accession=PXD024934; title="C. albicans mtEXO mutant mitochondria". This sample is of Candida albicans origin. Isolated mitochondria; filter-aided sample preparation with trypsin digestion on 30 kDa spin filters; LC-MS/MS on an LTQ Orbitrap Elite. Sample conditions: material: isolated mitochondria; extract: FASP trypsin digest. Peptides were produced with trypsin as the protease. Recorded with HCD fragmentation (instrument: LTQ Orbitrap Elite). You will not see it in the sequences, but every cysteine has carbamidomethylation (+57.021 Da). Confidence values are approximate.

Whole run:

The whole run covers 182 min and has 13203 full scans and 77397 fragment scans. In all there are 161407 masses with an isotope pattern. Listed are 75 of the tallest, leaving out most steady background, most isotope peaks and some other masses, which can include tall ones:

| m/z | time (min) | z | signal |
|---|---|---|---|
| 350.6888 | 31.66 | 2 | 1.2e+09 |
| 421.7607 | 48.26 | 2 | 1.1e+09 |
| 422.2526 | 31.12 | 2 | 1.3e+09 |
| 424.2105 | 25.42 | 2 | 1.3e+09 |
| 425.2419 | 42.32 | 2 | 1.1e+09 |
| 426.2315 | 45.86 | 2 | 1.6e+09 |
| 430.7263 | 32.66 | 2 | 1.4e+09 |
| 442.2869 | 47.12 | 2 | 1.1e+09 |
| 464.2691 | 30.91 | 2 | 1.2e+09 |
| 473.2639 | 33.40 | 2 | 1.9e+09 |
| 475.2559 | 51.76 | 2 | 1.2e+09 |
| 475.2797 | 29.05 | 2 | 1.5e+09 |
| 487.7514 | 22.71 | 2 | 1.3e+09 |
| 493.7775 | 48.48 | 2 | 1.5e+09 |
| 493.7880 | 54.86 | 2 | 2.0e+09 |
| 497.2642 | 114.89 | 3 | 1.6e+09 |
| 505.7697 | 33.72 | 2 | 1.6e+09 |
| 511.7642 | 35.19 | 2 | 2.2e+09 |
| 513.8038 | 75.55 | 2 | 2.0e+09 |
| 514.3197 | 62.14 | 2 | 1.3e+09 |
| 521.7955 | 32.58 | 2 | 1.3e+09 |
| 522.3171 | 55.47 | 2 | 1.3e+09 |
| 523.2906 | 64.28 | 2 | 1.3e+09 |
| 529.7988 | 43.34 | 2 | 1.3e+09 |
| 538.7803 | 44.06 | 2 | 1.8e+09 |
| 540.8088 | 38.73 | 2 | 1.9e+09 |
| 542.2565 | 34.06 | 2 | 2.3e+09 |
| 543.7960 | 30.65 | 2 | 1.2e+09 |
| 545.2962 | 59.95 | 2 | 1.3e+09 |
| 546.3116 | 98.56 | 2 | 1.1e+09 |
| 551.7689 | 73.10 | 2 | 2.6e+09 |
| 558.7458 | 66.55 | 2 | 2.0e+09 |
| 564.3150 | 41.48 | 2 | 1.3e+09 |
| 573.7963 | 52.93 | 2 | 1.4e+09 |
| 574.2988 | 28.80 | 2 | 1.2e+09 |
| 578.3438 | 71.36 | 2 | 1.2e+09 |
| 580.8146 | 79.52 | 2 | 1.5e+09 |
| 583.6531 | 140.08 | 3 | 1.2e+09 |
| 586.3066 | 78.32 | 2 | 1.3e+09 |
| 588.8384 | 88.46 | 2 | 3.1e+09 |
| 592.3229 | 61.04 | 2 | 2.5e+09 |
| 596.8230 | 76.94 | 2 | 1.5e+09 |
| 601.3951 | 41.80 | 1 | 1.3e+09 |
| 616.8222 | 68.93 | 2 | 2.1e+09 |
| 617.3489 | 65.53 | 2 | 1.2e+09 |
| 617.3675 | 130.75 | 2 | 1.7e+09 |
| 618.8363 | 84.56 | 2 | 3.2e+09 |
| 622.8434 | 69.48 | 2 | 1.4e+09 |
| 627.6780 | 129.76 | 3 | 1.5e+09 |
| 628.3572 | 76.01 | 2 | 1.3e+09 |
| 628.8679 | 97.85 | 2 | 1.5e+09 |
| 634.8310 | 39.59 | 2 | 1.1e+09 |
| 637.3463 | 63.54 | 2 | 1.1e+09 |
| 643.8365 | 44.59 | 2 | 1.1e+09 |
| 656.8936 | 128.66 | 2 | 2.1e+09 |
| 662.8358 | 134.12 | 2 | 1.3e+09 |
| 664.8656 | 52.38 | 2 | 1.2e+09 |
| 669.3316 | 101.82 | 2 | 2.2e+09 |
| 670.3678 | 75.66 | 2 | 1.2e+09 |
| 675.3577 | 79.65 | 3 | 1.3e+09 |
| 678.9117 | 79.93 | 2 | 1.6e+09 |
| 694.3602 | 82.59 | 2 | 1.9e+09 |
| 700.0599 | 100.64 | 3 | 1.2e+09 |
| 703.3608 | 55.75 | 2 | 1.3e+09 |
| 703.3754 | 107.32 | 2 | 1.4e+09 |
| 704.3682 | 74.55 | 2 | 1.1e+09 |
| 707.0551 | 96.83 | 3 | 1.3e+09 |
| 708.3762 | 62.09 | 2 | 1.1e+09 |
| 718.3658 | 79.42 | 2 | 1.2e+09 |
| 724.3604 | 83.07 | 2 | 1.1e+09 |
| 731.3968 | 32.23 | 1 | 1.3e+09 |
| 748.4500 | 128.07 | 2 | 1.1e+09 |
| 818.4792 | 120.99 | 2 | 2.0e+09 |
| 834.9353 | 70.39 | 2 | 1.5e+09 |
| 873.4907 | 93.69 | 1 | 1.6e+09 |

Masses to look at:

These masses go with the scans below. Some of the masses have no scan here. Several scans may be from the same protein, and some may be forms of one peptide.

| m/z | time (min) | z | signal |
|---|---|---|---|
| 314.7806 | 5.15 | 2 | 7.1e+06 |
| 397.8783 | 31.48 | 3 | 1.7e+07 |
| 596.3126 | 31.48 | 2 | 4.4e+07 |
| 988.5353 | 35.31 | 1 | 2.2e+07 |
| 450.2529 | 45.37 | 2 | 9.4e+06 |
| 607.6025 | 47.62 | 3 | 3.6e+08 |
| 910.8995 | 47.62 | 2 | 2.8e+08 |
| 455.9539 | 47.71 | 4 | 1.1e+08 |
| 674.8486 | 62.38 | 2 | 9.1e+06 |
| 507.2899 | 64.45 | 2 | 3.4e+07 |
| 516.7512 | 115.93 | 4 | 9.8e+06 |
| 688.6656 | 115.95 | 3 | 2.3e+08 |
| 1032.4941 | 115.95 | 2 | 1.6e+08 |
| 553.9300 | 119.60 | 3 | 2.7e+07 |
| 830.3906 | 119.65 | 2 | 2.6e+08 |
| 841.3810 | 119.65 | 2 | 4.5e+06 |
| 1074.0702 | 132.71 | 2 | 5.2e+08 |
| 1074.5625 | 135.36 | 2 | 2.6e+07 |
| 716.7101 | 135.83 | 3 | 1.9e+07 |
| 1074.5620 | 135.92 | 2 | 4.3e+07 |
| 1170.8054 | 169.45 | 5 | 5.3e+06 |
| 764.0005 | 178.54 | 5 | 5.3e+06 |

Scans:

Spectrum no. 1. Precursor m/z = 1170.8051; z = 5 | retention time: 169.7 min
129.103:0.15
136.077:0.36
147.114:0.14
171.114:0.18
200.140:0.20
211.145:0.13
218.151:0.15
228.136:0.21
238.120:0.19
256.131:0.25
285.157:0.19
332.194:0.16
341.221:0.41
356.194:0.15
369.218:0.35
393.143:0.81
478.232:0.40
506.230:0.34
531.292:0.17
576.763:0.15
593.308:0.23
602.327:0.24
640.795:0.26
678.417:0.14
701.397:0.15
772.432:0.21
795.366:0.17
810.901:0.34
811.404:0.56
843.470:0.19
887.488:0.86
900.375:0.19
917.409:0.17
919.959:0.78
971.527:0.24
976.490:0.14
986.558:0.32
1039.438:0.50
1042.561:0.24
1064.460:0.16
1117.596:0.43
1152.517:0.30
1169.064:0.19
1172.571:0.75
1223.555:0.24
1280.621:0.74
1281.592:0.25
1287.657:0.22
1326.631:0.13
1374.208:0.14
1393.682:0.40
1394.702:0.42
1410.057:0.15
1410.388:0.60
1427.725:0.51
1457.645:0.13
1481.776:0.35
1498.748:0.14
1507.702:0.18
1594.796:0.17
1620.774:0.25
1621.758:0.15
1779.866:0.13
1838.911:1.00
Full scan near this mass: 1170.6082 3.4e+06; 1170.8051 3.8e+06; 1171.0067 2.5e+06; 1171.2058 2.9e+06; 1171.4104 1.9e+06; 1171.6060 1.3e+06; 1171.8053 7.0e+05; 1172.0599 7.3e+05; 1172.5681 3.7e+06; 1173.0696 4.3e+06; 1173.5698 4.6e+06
Sequence: unidentified

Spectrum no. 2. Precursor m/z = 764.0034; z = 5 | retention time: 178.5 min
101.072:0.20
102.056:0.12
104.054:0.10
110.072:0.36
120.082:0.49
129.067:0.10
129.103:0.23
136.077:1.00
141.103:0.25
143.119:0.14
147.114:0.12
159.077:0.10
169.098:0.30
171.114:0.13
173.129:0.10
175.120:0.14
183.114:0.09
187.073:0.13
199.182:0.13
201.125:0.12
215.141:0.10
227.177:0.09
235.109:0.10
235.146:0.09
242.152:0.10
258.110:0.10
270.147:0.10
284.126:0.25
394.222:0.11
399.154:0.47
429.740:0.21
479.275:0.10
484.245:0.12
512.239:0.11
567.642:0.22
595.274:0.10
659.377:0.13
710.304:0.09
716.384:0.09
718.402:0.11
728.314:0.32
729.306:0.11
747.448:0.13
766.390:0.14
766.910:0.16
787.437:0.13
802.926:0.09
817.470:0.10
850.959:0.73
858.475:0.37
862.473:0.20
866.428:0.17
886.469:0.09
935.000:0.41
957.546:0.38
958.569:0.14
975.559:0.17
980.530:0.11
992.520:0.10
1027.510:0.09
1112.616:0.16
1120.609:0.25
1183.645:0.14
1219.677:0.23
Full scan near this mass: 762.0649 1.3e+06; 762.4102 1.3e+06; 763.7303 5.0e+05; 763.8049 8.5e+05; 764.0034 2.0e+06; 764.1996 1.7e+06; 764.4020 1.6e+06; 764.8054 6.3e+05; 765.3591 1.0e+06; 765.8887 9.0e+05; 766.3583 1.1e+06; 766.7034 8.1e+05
Sequence: none found

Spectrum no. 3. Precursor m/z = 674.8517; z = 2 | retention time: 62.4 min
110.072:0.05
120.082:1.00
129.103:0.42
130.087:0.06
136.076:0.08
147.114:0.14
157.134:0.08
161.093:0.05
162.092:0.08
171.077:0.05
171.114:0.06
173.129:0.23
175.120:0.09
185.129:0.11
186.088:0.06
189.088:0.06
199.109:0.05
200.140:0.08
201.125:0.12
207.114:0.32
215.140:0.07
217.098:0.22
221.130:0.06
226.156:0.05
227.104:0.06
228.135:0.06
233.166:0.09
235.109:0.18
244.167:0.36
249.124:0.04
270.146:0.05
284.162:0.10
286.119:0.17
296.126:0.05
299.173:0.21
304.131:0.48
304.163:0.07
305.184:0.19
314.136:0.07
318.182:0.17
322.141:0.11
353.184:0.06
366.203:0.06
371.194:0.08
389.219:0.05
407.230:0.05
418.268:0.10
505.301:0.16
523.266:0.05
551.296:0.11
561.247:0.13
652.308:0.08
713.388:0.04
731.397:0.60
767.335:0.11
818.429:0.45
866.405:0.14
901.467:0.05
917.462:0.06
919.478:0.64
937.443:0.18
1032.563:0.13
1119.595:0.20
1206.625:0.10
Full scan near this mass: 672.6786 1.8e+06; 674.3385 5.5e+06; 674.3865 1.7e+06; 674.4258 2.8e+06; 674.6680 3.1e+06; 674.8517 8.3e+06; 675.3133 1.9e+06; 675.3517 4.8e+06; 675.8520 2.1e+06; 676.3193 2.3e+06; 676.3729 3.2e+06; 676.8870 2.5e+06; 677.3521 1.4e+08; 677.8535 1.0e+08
Sequence: LANLAVDEYGQR
Certainty: 90%
From: Ribonuclease H (CAALFM_C602880WA, A0A1D8PQ03)
Fragment annotation: 136.08 immonium Y, 157.13 a2, 175.12 y1, 185.13 b2, 299.17 b3, 523.27 y4, 652.31 y5, 767.34 y6, 866.41 y7, 937.44 y8

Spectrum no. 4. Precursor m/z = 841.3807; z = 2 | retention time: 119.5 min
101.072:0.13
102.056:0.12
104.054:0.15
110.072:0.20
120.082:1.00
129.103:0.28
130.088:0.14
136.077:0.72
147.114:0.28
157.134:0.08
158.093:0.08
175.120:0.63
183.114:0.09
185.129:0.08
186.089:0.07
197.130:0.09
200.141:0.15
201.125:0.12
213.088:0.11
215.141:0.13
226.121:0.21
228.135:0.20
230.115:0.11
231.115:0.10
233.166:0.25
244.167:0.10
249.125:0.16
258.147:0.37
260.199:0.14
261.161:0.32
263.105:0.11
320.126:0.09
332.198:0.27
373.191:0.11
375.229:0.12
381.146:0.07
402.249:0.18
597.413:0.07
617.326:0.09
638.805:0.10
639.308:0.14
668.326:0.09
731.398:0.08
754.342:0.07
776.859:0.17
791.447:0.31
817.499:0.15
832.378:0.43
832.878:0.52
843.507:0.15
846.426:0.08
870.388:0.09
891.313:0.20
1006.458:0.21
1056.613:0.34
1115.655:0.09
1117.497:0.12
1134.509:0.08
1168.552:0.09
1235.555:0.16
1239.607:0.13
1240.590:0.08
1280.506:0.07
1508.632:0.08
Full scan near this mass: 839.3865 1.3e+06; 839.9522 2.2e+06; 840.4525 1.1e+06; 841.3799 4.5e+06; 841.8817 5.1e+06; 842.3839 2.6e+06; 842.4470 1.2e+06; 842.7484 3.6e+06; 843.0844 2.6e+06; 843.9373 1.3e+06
Sequence: no peptide assigned

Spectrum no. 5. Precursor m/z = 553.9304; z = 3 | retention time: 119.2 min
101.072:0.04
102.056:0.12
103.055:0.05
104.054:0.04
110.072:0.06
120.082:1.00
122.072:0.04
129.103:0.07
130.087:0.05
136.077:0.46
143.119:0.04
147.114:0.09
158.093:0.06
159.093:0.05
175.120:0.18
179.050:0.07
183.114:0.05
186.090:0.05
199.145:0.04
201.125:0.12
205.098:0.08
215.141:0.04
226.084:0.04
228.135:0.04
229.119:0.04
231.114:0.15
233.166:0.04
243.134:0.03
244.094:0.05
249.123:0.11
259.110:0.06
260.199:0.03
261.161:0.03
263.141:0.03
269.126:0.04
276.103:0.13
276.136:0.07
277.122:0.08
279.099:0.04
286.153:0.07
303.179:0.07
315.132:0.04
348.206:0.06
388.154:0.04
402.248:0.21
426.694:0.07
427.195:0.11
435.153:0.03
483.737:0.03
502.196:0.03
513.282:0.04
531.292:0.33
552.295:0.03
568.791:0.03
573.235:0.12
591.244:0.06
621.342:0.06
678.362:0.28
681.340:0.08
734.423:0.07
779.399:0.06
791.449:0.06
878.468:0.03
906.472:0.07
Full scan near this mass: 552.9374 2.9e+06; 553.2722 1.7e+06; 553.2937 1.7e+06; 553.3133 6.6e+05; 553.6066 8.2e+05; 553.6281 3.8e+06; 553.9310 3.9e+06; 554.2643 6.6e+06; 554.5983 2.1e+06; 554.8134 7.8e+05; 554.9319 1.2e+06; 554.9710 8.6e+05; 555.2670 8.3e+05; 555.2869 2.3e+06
Sequence: EFENAYDLFEVQR
Certainty: 99%
From: Cytochrome c oxidase subunit 6, mitochondrial (COX6, A0A1D8PH08)
Fragment annotation: 101.07 immonium Q, 102.06 a1, 120.08 immonium F, 136.08 immonium Y, 158.09 y1-NH3, 175.12 y1, 186.09 int NA, 201.13 int DL-CO, 226.08 int EN-H2O, 228.14 int VQ, 229.12 int DL, 233.17 int LF-CO, 244.09 int EN, 249.12 a2, 259.11 b2-H2O, 261.16 int LF, 277.12 b2, 279.10 int YD, 286.15 y2-NH3, 303.18 y2, 315.13 int ENA, 388.15 b3-H2O, 402.25 y3, 502.20 b4-H2O, 513.28 y4-H2O, 531.29 y4, 573.24 b5-H2O, 591.24 b5, 678.36 y5, 791.45 y6, 906.47 y7

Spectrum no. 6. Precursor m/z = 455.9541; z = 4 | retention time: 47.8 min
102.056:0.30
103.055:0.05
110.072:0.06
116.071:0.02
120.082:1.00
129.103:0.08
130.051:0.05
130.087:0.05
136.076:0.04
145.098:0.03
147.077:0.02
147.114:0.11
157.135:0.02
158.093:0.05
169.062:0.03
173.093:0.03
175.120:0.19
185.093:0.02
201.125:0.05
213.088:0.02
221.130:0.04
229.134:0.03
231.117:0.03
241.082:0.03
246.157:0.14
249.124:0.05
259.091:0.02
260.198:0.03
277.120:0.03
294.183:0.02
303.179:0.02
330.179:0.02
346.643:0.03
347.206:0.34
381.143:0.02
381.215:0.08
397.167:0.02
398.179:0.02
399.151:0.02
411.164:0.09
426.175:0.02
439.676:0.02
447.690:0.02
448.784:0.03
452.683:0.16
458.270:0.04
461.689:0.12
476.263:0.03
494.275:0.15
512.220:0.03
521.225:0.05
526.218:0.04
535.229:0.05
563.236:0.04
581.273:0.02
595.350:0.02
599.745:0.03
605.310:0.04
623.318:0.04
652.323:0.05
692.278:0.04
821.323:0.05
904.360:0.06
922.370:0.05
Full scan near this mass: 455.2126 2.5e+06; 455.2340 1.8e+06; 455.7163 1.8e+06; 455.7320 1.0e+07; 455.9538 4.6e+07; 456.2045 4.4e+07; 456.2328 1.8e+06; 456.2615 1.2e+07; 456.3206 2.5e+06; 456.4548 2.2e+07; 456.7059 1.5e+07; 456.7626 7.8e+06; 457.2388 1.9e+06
Sequence: SSNHHEETFEEFTAR
Certainty: 99%
From: Cytochrome c oxidase subunit 6, mitochondrial (COX6, A0A1D8PH08)
Fragment annotation: 102.06 immonium E, 110.07 immonium H, 120.08 immonium F, 145.10 int TA-CO, 147.08 a2, 158.09 y1-NH3, 173.09 int TA, 175.12 y1, 221.13 int TF-CO, 229.13 y2-NH3, 246.16 y2, 249.12 int TF, 277.12 int FE, 330.18 y3-NH3, 346.64 b6^2, 347.21 y3, 398.18 a4, 411.16 b7^2, 426.18 b4, 452.68 b8-H2O^2, 461.69 b8^2, 476.26 y4-H2O, 494.28 y4, 526.22 b9-H2O^2, 535.23 b9^2, 563.24 b5, 599.75 b10^2, 605.31 y5-H2O, 623.32 y5, 692.28 b6, 821.32 b7, 904.36 b8-H2O, 922.37 b8

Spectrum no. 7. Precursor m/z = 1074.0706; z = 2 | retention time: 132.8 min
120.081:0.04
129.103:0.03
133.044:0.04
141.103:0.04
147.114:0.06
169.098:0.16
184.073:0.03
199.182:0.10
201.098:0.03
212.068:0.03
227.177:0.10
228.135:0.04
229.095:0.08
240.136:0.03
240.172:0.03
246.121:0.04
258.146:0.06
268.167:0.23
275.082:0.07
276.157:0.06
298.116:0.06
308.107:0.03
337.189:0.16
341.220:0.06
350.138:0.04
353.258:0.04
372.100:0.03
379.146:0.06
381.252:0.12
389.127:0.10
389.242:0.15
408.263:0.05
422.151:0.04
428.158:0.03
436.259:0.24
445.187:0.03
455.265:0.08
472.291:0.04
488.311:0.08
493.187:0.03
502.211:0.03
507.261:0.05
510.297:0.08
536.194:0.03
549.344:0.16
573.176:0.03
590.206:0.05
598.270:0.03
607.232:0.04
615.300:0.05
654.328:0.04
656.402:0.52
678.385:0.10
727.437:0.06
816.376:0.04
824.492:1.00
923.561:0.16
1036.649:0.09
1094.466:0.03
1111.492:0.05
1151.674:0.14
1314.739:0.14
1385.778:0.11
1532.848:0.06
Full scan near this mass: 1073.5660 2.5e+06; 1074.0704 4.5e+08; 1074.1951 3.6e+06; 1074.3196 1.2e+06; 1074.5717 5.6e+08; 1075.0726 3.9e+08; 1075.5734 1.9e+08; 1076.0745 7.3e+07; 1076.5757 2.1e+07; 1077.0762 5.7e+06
Sequence: ILNNCFAYDLVPAPAVIEK
Certainty: 99%
From: Cytochrome c oxidase subunit 6, mitochondrial (COX6, A0A1D8PH08)
Fragment annotation: 120.08 immonium F, 129.10 y1-H2O, 133.04 immonium C(cam), 141.10 int PA-CO, 147.11 y1, 169.10 int PA, 199.18 a2, 201.10 int NN-CO, 227.18 b2, 228.14 int LN, 229.10 int NN, 240.14 int APA, 258.15 y2-H2O, 268.17 int VPA, 275.08 int NC, 276.16 y2, 308.11 int CF, 337.19 int PAPA, 341.22 b3, 350.14 int AYD, 379.15 int CFA, 381.25 int LVPA, 389.13 int NNC, 389.24 y3, 422.15 int NCF, 436.26 int PAPAV, 455.27 b4, 488.31 y4, 493.19 int NCFA, 502.21 int LNNC, 510.30 int PAVIE, 536.19 int NNCF, 549.34 int PAPAVI, 598.27 b5-NH3, 615.30 b5, 656.40 y6, 727.44 y7, 816.38 b7-NH3, 824.49 y8, 923.56 y9, 1036.65 y10, 1094.47 b9-NH3, 1111.49 b9, 1151.67 y11, 1314.74 y12, 1385.78 y13, 1532.85 y14

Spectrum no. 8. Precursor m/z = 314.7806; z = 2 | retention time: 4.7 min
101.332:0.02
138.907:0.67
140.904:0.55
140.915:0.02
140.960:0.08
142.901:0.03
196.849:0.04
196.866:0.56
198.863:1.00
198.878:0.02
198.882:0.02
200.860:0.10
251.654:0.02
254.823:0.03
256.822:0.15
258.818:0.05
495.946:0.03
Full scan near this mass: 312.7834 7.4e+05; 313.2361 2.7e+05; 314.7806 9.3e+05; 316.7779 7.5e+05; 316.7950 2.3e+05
Sequence: unknown

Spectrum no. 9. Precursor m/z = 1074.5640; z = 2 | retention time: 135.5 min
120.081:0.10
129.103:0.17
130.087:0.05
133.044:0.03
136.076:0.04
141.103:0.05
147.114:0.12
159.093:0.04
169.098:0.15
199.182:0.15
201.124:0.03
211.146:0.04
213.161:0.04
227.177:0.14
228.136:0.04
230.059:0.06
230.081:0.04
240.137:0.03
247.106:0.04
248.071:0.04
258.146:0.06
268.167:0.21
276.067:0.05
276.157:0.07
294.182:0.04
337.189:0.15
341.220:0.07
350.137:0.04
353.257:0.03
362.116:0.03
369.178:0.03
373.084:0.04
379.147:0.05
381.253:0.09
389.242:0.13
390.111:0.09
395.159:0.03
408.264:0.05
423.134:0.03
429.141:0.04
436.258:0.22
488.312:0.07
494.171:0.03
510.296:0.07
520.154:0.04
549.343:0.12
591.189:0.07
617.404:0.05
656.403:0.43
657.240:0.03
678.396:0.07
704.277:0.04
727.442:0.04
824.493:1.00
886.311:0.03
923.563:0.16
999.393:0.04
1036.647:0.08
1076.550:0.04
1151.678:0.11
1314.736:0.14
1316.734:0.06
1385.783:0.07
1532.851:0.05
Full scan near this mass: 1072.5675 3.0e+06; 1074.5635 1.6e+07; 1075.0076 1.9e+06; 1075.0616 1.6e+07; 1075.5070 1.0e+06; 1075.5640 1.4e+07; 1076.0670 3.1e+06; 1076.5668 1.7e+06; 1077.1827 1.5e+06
Relative to scan 7, this peptide measures about 0.99 Da heavier. Recurring here: that scan's y7, y8, y9, y10, y11, y12, y13 and y14.
Sequence: ILNN[Deamidated]CFAYDLVPAPAVIEK
Certainty: 75%
Also possible: ILNNCFAYDLVPAPAVIEK selected as M+1 (confidence 20%)
The extra dalton could be deamidation or an isotope peak.
From: Cytochrome c oxidase subunit 6, mitochondrial (COX6, A0A1D8PH08)
Fragment annotation, taking the likeliest candidate: 120.08 immonium F, 129.10 y1-H2O, 130.09 y1-NH3, 133.04 immonium C(cam), 136.08 immonium Y, 141.10 int PA-CO, 147.11 y1, 169.10 int PA, 199.18 a2, 213.16 int LV, 227.18 b2, 228.14 int LN, 230.08 int NN[Deamidated], 240.14 int APA, 248.07 int N[Deamidated]C-CO, 258.15 y2-H2O, 268.17 int VPA, 276.07 int N[Deamidated]C, 276.16 y2, 337.19 int PAPA, 341.22 b3, 350.14 int AYD, 379.15 int CFA, 381.25 int LVPA, 389.24 y3, 390.11 int NN[Deamidated]C, 423.13 int N[Deamidated]CF, 436.26 int PAPAV, 488.31 y4, 494.17 int N[Deamidated]CFA, 510.30 int PAVIE, 549.34 int PAPAVI, 656.40 y6, 727.44 y7, 824.49 y8, 923.56 y9, 1036.65 y10, 1151.68 y11, 1314.74 y12, 1385.78 y13, 1532.85 y14

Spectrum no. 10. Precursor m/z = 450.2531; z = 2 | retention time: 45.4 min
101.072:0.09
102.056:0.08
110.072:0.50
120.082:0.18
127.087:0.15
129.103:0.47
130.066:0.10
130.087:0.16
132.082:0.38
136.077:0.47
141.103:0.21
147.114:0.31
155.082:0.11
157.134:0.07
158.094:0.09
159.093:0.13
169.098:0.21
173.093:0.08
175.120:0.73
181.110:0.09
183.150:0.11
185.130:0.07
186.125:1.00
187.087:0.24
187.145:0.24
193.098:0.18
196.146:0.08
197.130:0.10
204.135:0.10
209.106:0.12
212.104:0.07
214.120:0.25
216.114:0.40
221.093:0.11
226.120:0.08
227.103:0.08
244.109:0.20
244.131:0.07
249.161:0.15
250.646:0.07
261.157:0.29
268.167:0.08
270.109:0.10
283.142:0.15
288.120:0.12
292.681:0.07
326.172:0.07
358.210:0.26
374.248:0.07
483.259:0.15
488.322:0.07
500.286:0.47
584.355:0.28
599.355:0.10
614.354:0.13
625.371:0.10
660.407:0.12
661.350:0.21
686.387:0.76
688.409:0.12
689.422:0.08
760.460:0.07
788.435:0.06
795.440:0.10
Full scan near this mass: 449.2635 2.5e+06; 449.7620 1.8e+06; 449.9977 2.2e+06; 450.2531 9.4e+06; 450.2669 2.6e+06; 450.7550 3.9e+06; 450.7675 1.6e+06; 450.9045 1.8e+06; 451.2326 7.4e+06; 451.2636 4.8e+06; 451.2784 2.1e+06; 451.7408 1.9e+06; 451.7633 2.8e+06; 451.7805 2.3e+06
Sequence: NVSVPLDR
Certainty: 98%
From: Ribonuclease H (CAALFM_C602880WA, A0A1D8PQ03)
Fragment annotation: 158.09 y1-NH3, 175.12 y1, 186.13 a2, 214.12 b2, 250.65 y4^2, 283.14 b3-H2O, 326.17 int PLD, 483.26 y4-NH3, 500.29 y4, 599.36 y5, 686.39 y6

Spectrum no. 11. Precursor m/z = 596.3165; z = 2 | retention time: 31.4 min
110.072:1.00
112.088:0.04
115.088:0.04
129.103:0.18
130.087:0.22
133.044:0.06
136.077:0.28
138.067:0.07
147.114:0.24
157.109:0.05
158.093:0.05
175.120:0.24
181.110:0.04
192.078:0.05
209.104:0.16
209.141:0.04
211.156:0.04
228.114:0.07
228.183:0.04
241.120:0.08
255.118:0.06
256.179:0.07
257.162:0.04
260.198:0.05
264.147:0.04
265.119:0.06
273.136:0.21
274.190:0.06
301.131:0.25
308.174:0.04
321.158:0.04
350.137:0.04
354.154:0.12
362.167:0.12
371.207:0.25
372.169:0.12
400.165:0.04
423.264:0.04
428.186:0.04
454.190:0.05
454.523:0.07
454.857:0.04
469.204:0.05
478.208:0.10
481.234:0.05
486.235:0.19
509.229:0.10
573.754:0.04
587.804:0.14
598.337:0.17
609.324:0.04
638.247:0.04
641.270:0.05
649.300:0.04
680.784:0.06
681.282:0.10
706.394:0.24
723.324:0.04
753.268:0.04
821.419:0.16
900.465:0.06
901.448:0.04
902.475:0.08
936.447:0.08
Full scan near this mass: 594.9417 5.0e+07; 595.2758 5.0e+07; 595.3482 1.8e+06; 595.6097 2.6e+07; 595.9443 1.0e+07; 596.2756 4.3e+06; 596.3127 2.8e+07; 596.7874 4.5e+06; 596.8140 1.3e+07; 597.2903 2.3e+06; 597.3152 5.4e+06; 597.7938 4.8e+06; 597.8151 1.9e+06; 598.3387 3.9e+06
Sequence: RVN[Deamidated]DYPTAVR
Certainty: 90%
From: Cytochrome c oxidase subunit 6, mitochondrial (COX6, A0A1D8PH08)
Fragment annotation: 112.09 immonium R-NH3, 136.08 immonium Y, 157.11 y1-H2O, 158.09 y1-NH3, 175.12 y1, 228.18 a2, 256.18 b2, 257.16 y2-NH3, 274.19 y2, 371.21 b3, 469.20 b4-NH3, 486.24 b4, 587.80 prec-NH3^2, 649.30 b5, 706.39 y6, 821.42 y7, 936.45 y8

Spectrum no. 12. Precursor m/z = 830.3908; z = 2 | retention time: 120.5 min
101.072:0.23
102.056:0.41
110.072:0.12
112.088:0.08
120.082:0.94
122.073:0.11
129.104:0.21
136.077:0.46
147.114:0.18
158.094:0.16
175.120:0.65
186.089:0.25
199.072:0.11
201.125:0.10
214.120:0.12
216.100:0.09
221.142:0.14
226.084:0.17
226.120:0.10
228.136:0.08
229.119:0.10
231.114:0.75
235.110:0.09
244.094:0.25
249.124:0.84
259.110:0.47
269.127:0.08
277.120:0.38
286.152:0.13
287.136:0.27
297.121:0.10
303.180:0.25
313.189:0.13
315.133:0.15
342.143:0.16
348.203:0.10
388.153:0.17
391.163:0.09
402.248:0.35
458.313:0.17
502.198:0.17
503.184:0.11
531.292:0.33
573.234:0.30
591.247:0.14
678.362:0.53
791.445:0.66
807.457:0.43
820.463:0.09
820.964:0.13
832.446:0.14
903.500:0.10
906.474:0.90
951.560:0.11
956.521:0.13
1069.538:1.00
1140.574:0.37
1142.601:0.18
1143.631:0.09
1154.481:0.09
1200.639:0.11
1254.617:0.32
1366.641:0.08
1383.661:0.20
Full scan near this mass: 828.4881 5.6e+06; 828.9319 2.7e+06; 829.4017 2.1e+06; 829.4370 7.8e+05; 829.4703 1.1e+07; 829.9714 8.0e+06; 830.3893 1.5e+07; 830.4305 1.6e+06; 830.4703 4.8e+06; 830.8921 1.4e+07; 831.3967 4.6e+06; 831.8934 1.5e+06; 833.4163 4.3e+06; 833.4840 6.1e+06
The same neutral mass as scan 5, at another charge. Shared peaks include that scan's b5, y1, y2, y3, y4, y5, y6 and y7.
Sequence: EFENAYDLFEVQR
Certainty: 99%
From: Cytochrome c oxidase subunit 6, mitochondrial (COX6, A0A1D8PH08)
Fragment annotation: 101.07 immonium Q, 102.06 a1, 112.09 immonium R-NH3, 120.08 immonium F, 136.08 immonium Y, 158.09 y1-NH3, 175.12 y1, 186.09 int NA, 201.13 int DL-CO, 216.10 int EN-CO, 226.08 int EN-H2O, 228.14 int VQ, 229.12 int DL, 235.11 int AY, 244.09 int EN, 249.12 a2, 259.11 b2-H2O, 277.12 b2, 286.15 y2-NH3, 297.12 int ENA-H2O, 303.18 y2, 315.13 int ENA, 388.15 b3-H2O, 391.16 int FEN, 402.25 y3, 502.20 b4-H2O, 503.18 b4-NH3, 531.29 y4, 573.23 b5-H2O, 591.25 b5, 678.36 y5, 791.45 y6, 906.47 y7, 1069.54 y8, 1140.57 y9, 1254.62 y10, 1366.64 y11-NH3, 1383.66 y11

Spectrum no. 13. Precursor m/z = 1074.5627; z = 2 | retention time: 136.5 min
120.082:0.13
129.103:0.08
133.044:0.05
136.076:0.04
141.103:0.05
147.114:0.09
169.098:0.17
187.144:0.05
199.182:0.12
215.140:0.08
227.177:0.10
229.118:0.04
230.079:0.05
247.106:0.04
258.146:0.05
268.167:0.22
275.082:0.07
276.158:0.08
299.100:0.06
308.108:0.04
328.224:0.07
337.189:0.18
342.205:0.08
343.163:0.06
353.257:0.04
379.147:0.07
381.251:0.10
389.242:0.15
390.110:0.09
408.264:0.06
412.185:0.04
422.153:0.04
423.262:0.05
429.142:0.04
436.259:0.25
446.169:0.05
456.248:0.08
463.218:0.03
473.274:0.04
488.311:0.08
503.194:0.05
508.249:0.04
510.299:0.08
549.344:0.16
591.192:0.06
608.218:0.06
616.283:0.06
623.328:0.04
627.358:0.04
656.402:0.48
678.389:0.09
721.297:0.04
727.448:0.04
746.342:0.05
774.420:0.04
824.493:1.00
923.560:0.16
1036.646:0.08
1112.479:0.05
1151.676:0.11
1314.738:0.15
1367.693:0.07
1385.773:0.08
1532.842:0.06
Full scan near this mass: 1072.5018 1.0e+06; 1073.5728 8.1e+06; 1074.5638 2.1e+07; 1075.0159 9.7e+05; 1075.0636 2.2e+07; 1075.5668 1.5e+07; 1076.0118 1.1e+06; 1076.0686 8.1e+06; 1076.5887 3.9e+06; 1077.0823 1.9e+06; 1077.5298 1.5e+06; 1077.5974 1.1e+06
Relative to scan 7, this peptide measures about 0.98 Da heavier. Shared peaks include that scan's y6, y8, y9, y10, y11, y12, y13 and y14. Shifted by that mass: that scan's b3 to 342.21, b4 to 456.25, b5 to 616.28, b9 to 1112.48.
Sequence: ILN[Deamidated]NCFAYDLVPAPAVIEK
Certainty: 95%
From: Cytochrome c oxidase subunit 6, mitochondrial (COX6, A0A1D8PH08)
Fragment annotation: 120.08 immonium F, 129.10 y1-H2O, 133.04 immonium C(cam), 136.08 immonium Y, 141.10 int PA-CO, 147.11 y1, 169.10 int PA, 199.18 a2, 227.18 b2, 229.12 int LN[Deamidated], 230.08 int N[Deamidated]N, 258.15 y2-H2O, 268.17 int VPA, 275.08 int NC, 276.16 y2, 308.11 int CF, 337.19 int PAPA, 342.21 b3, 343.16 int LN[Deamidated]N, 379.15 int CFA, 381.25 int LVPA, 389.24 y3, 390.11 int N[Deamidated]NC, 422.15 int NCF, 436.26 int PAPAV, 456.25 b4, 463.22 int AYDL, 488.31 y4, 503.19 int LN[Deamidated]NC, 510.30 int PAVIE, 549.34 int PAPAVI, 616.28 b5, 656.40 y6, 824.49 y8, 923.56 y9, 1036.65 y10, 1112.48 b9, 1151.68 y11, 1314.74 y12, 1385.77 y13, 1532.84 y14

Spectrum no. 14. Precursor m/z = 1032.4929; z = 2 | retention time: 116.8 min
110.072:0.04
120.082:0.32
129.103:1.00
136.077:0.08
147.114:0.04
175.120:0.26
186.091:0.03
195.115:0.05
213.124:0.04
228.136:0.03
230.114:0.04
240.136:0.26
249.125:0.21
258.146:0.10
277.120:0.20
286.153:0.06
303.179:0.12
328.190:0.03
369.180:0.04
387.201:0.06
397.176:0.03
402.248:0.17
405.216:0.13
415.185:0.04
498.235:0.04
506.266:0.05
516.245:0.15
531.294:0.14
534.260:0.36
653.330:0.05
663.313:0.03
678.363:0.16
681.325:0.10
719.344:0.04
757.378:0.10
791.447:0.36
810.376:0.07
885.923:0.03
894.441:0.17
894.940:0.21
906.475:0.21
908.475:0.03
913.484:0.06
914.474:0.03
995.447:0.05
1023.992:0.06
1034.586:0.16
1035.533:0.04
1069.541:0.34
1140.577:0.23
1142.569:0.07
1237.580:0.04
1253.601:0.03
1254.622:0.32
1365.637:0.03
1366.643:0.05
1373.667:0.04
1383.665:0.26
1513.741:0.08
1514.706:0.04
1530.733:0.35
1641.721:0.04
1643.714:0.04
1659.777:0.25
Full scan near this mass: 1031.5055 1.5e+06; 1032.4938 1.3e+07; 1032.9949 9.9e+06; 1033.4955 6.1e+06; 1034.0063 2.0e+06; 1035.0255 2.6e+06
Relative to scan 5, this peptide measures about 404.20 Da heavier. Recurring here: scan 5's y1, y2, y3, y4, y5, y6 and y7. Shifted by that mass: that scan's b2 to 681.33 (b5 here), b5 to 995.45 (b8 here).
Sequence: FEKEFENAYDLFEVQR
Certainty: 99%
From: Cytochrome c oxidase subunit 6, mitochondrial (COX6, A0A1D8PH08)
Fragment annotation: 120.08 immonium F, 136.08 immonium Y, 175.12 y1, 186.09 int NA, 228.14 int VQ, 240.14 int EK-H2O, 249.13 a2, 258.15 int EK, 277.12 b2, 286.15 y2-NH3, 303.18 y2, 402.25 y3, 405.22 b3, 498.24 b8^2, 506.27 a4, 516.25 b4-H2O, 531.29 y4, 534.26 b4, 653.33 a5, 663.31 b5-H2O, 678.36 y5, 681.33 b5, 791.45 y6, 810.38 b6, 885.92 y14-NH3^2, 894.44 y14^2, 894.94 y14^2 M+1, 906.48 y7, 995.45 b8, 1023.99 prec-NH3^2, 1069.54 y8, 1140.58 y9, 1254.62 y10, 1366.64 y11-NH3, 1383.67 y11, 1530.73 y12, 1659.78 y13

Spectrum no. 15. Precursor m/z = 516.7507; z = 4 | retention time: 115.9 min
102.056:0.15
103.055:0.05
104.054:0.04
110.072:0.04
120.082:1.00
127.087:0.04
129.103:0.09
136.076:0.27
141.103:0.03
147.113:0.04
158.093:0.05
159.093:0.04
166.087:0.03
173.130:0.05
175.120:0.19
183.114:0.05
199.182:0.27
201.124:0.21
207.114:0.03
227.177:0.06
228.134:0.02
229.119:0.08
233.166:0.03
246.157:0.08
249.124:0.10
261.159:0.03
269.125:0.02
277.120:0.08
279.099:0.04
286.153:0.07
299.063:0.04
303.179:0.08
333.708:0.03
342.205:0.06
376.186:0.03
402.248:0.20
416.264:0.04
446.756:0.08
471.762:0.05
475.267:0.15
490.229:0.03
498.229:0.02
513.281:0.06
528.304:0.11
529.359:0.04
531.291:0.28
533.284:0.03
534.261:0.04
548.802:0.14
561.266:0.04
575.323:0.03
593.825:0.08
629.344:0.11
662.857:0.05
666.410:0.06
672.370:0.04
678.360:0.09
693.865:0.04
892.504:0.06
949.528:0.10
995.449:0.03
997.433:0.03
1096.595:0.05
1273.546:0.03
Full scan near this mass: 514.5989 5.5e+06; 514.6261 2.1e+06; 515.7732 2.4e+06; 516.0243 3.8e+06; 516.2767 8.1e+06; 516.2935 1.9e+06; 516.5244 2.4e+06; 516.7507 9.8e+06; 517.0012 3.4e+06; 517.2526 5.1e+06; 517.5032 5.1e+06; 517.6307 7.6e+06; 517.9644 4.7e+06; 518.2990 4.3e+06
The same neutral mass as scan 14, in a different charge state. Shared peaks include scan 14's b4, b8, b8^2, y1, y2, y3, y4 and y5.
Sequence: FEKEFENAYDLFEVQR
Certainty: 99%
From: Cytochrome c oxidase subunit 6, mitochondrial (COX6, A0A1D8PH08)
Fragment annotation: 102.06 immonium E, 120.08 immonium F, 136.08 immonium Y, 158.09 y1-NH3, 175.12 y1, 201.12 int DL-CO, 228.13 int VQ, 229.12 int DL, 233.17 int LF-CO, 249.12 a2, 261.16 int LF, 277.12 b2, 279.10 int YD, 286.15 y2-NH3, 303.18 y2, 376.19 int DLF, 402.25 y3, 498.23 b8^2, 513.28 y4-H2O, 531.29 y4, 534.26 b4, 678.36 y5, 995.45 b8, 1273.55 b10

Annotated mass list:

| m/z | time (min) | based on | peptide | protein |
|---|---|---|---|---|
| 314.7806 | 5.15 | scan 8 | unassigned | - |
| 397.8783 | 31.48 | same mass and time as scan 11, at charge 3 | RVN[Deamidated]DYPTAVR | COX6 |
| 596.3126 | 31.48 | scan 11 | RVN[Deamidated]DYPTAVR | COX6 |
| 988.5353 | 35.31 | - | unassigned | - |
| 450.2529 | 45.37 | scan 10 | NVSVPLDR | Ribonuclease H (A0A1D8PQ03) |
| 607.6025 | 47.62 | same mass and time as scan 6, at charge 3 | SSNHHEETFEEFTAR | COX6 |
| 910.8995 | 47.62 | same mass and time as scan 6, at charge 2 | SSNHHEETFEEFTAR | COX6 |
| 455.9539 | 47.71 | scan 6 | SSNHHEETFEEFTAR | COX6 |
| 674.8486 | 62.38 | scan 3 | LANLAVDEYGQR | Ribonuclease H (A0A1D8PQ03) |
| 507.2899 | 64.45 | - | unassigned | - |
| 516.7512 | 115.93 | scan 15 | FEKEFENAYDLFEVQR | COX6 |
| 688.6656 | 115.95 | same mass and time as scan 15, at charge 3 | FEKEFENAYDLFEVQR | COX6 |
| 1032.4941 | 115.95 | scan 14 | FEKEFENAYDLFEVQR | COX6 |
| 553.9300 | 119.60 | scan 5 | EFENAYDLFEVQR | COX6 |
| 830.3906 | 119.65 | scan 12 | EFENAYDLFEVQR | COX6 |
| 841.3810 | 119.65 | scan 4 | unassigned | - |
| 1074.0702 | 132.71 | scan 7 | ILNNCFAYDLVPAPAVIEK | COX6 |
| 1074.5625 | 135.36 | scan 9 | ILNN[Deamidated]CFAYDLVPAPAVIEK (uncertain) | COX6 |
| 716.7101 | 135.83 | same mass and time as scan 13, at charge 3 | ILN[Deamidated]NCFAYDLVPAPAVIEK | COX6 |
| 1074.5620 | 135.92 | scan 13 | ILN[Deamidated]NCFAYDLVPAPAVIEK | COX6 |
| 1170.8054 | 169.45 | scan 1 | unassigned | - |
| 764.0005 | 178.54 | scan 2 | unassigned | - |

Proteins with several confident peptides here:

- Scans 3 and 10: 2 peptides of Ribonuclease H (CAALFM_C602880WA, A0A1D8PQ03). These scans cover residues 86-93 and 212-223 of its 232 residues.
- Scans 5, 6, 7, 9, 11, 12, 13, 14 and 15: 5 peptides of Cytochrome c oxidase subunit 6, mitochondrial (COX6, A0A1D8PH08). These scans cover residues 42-91 and 98-107 of its 150 residues.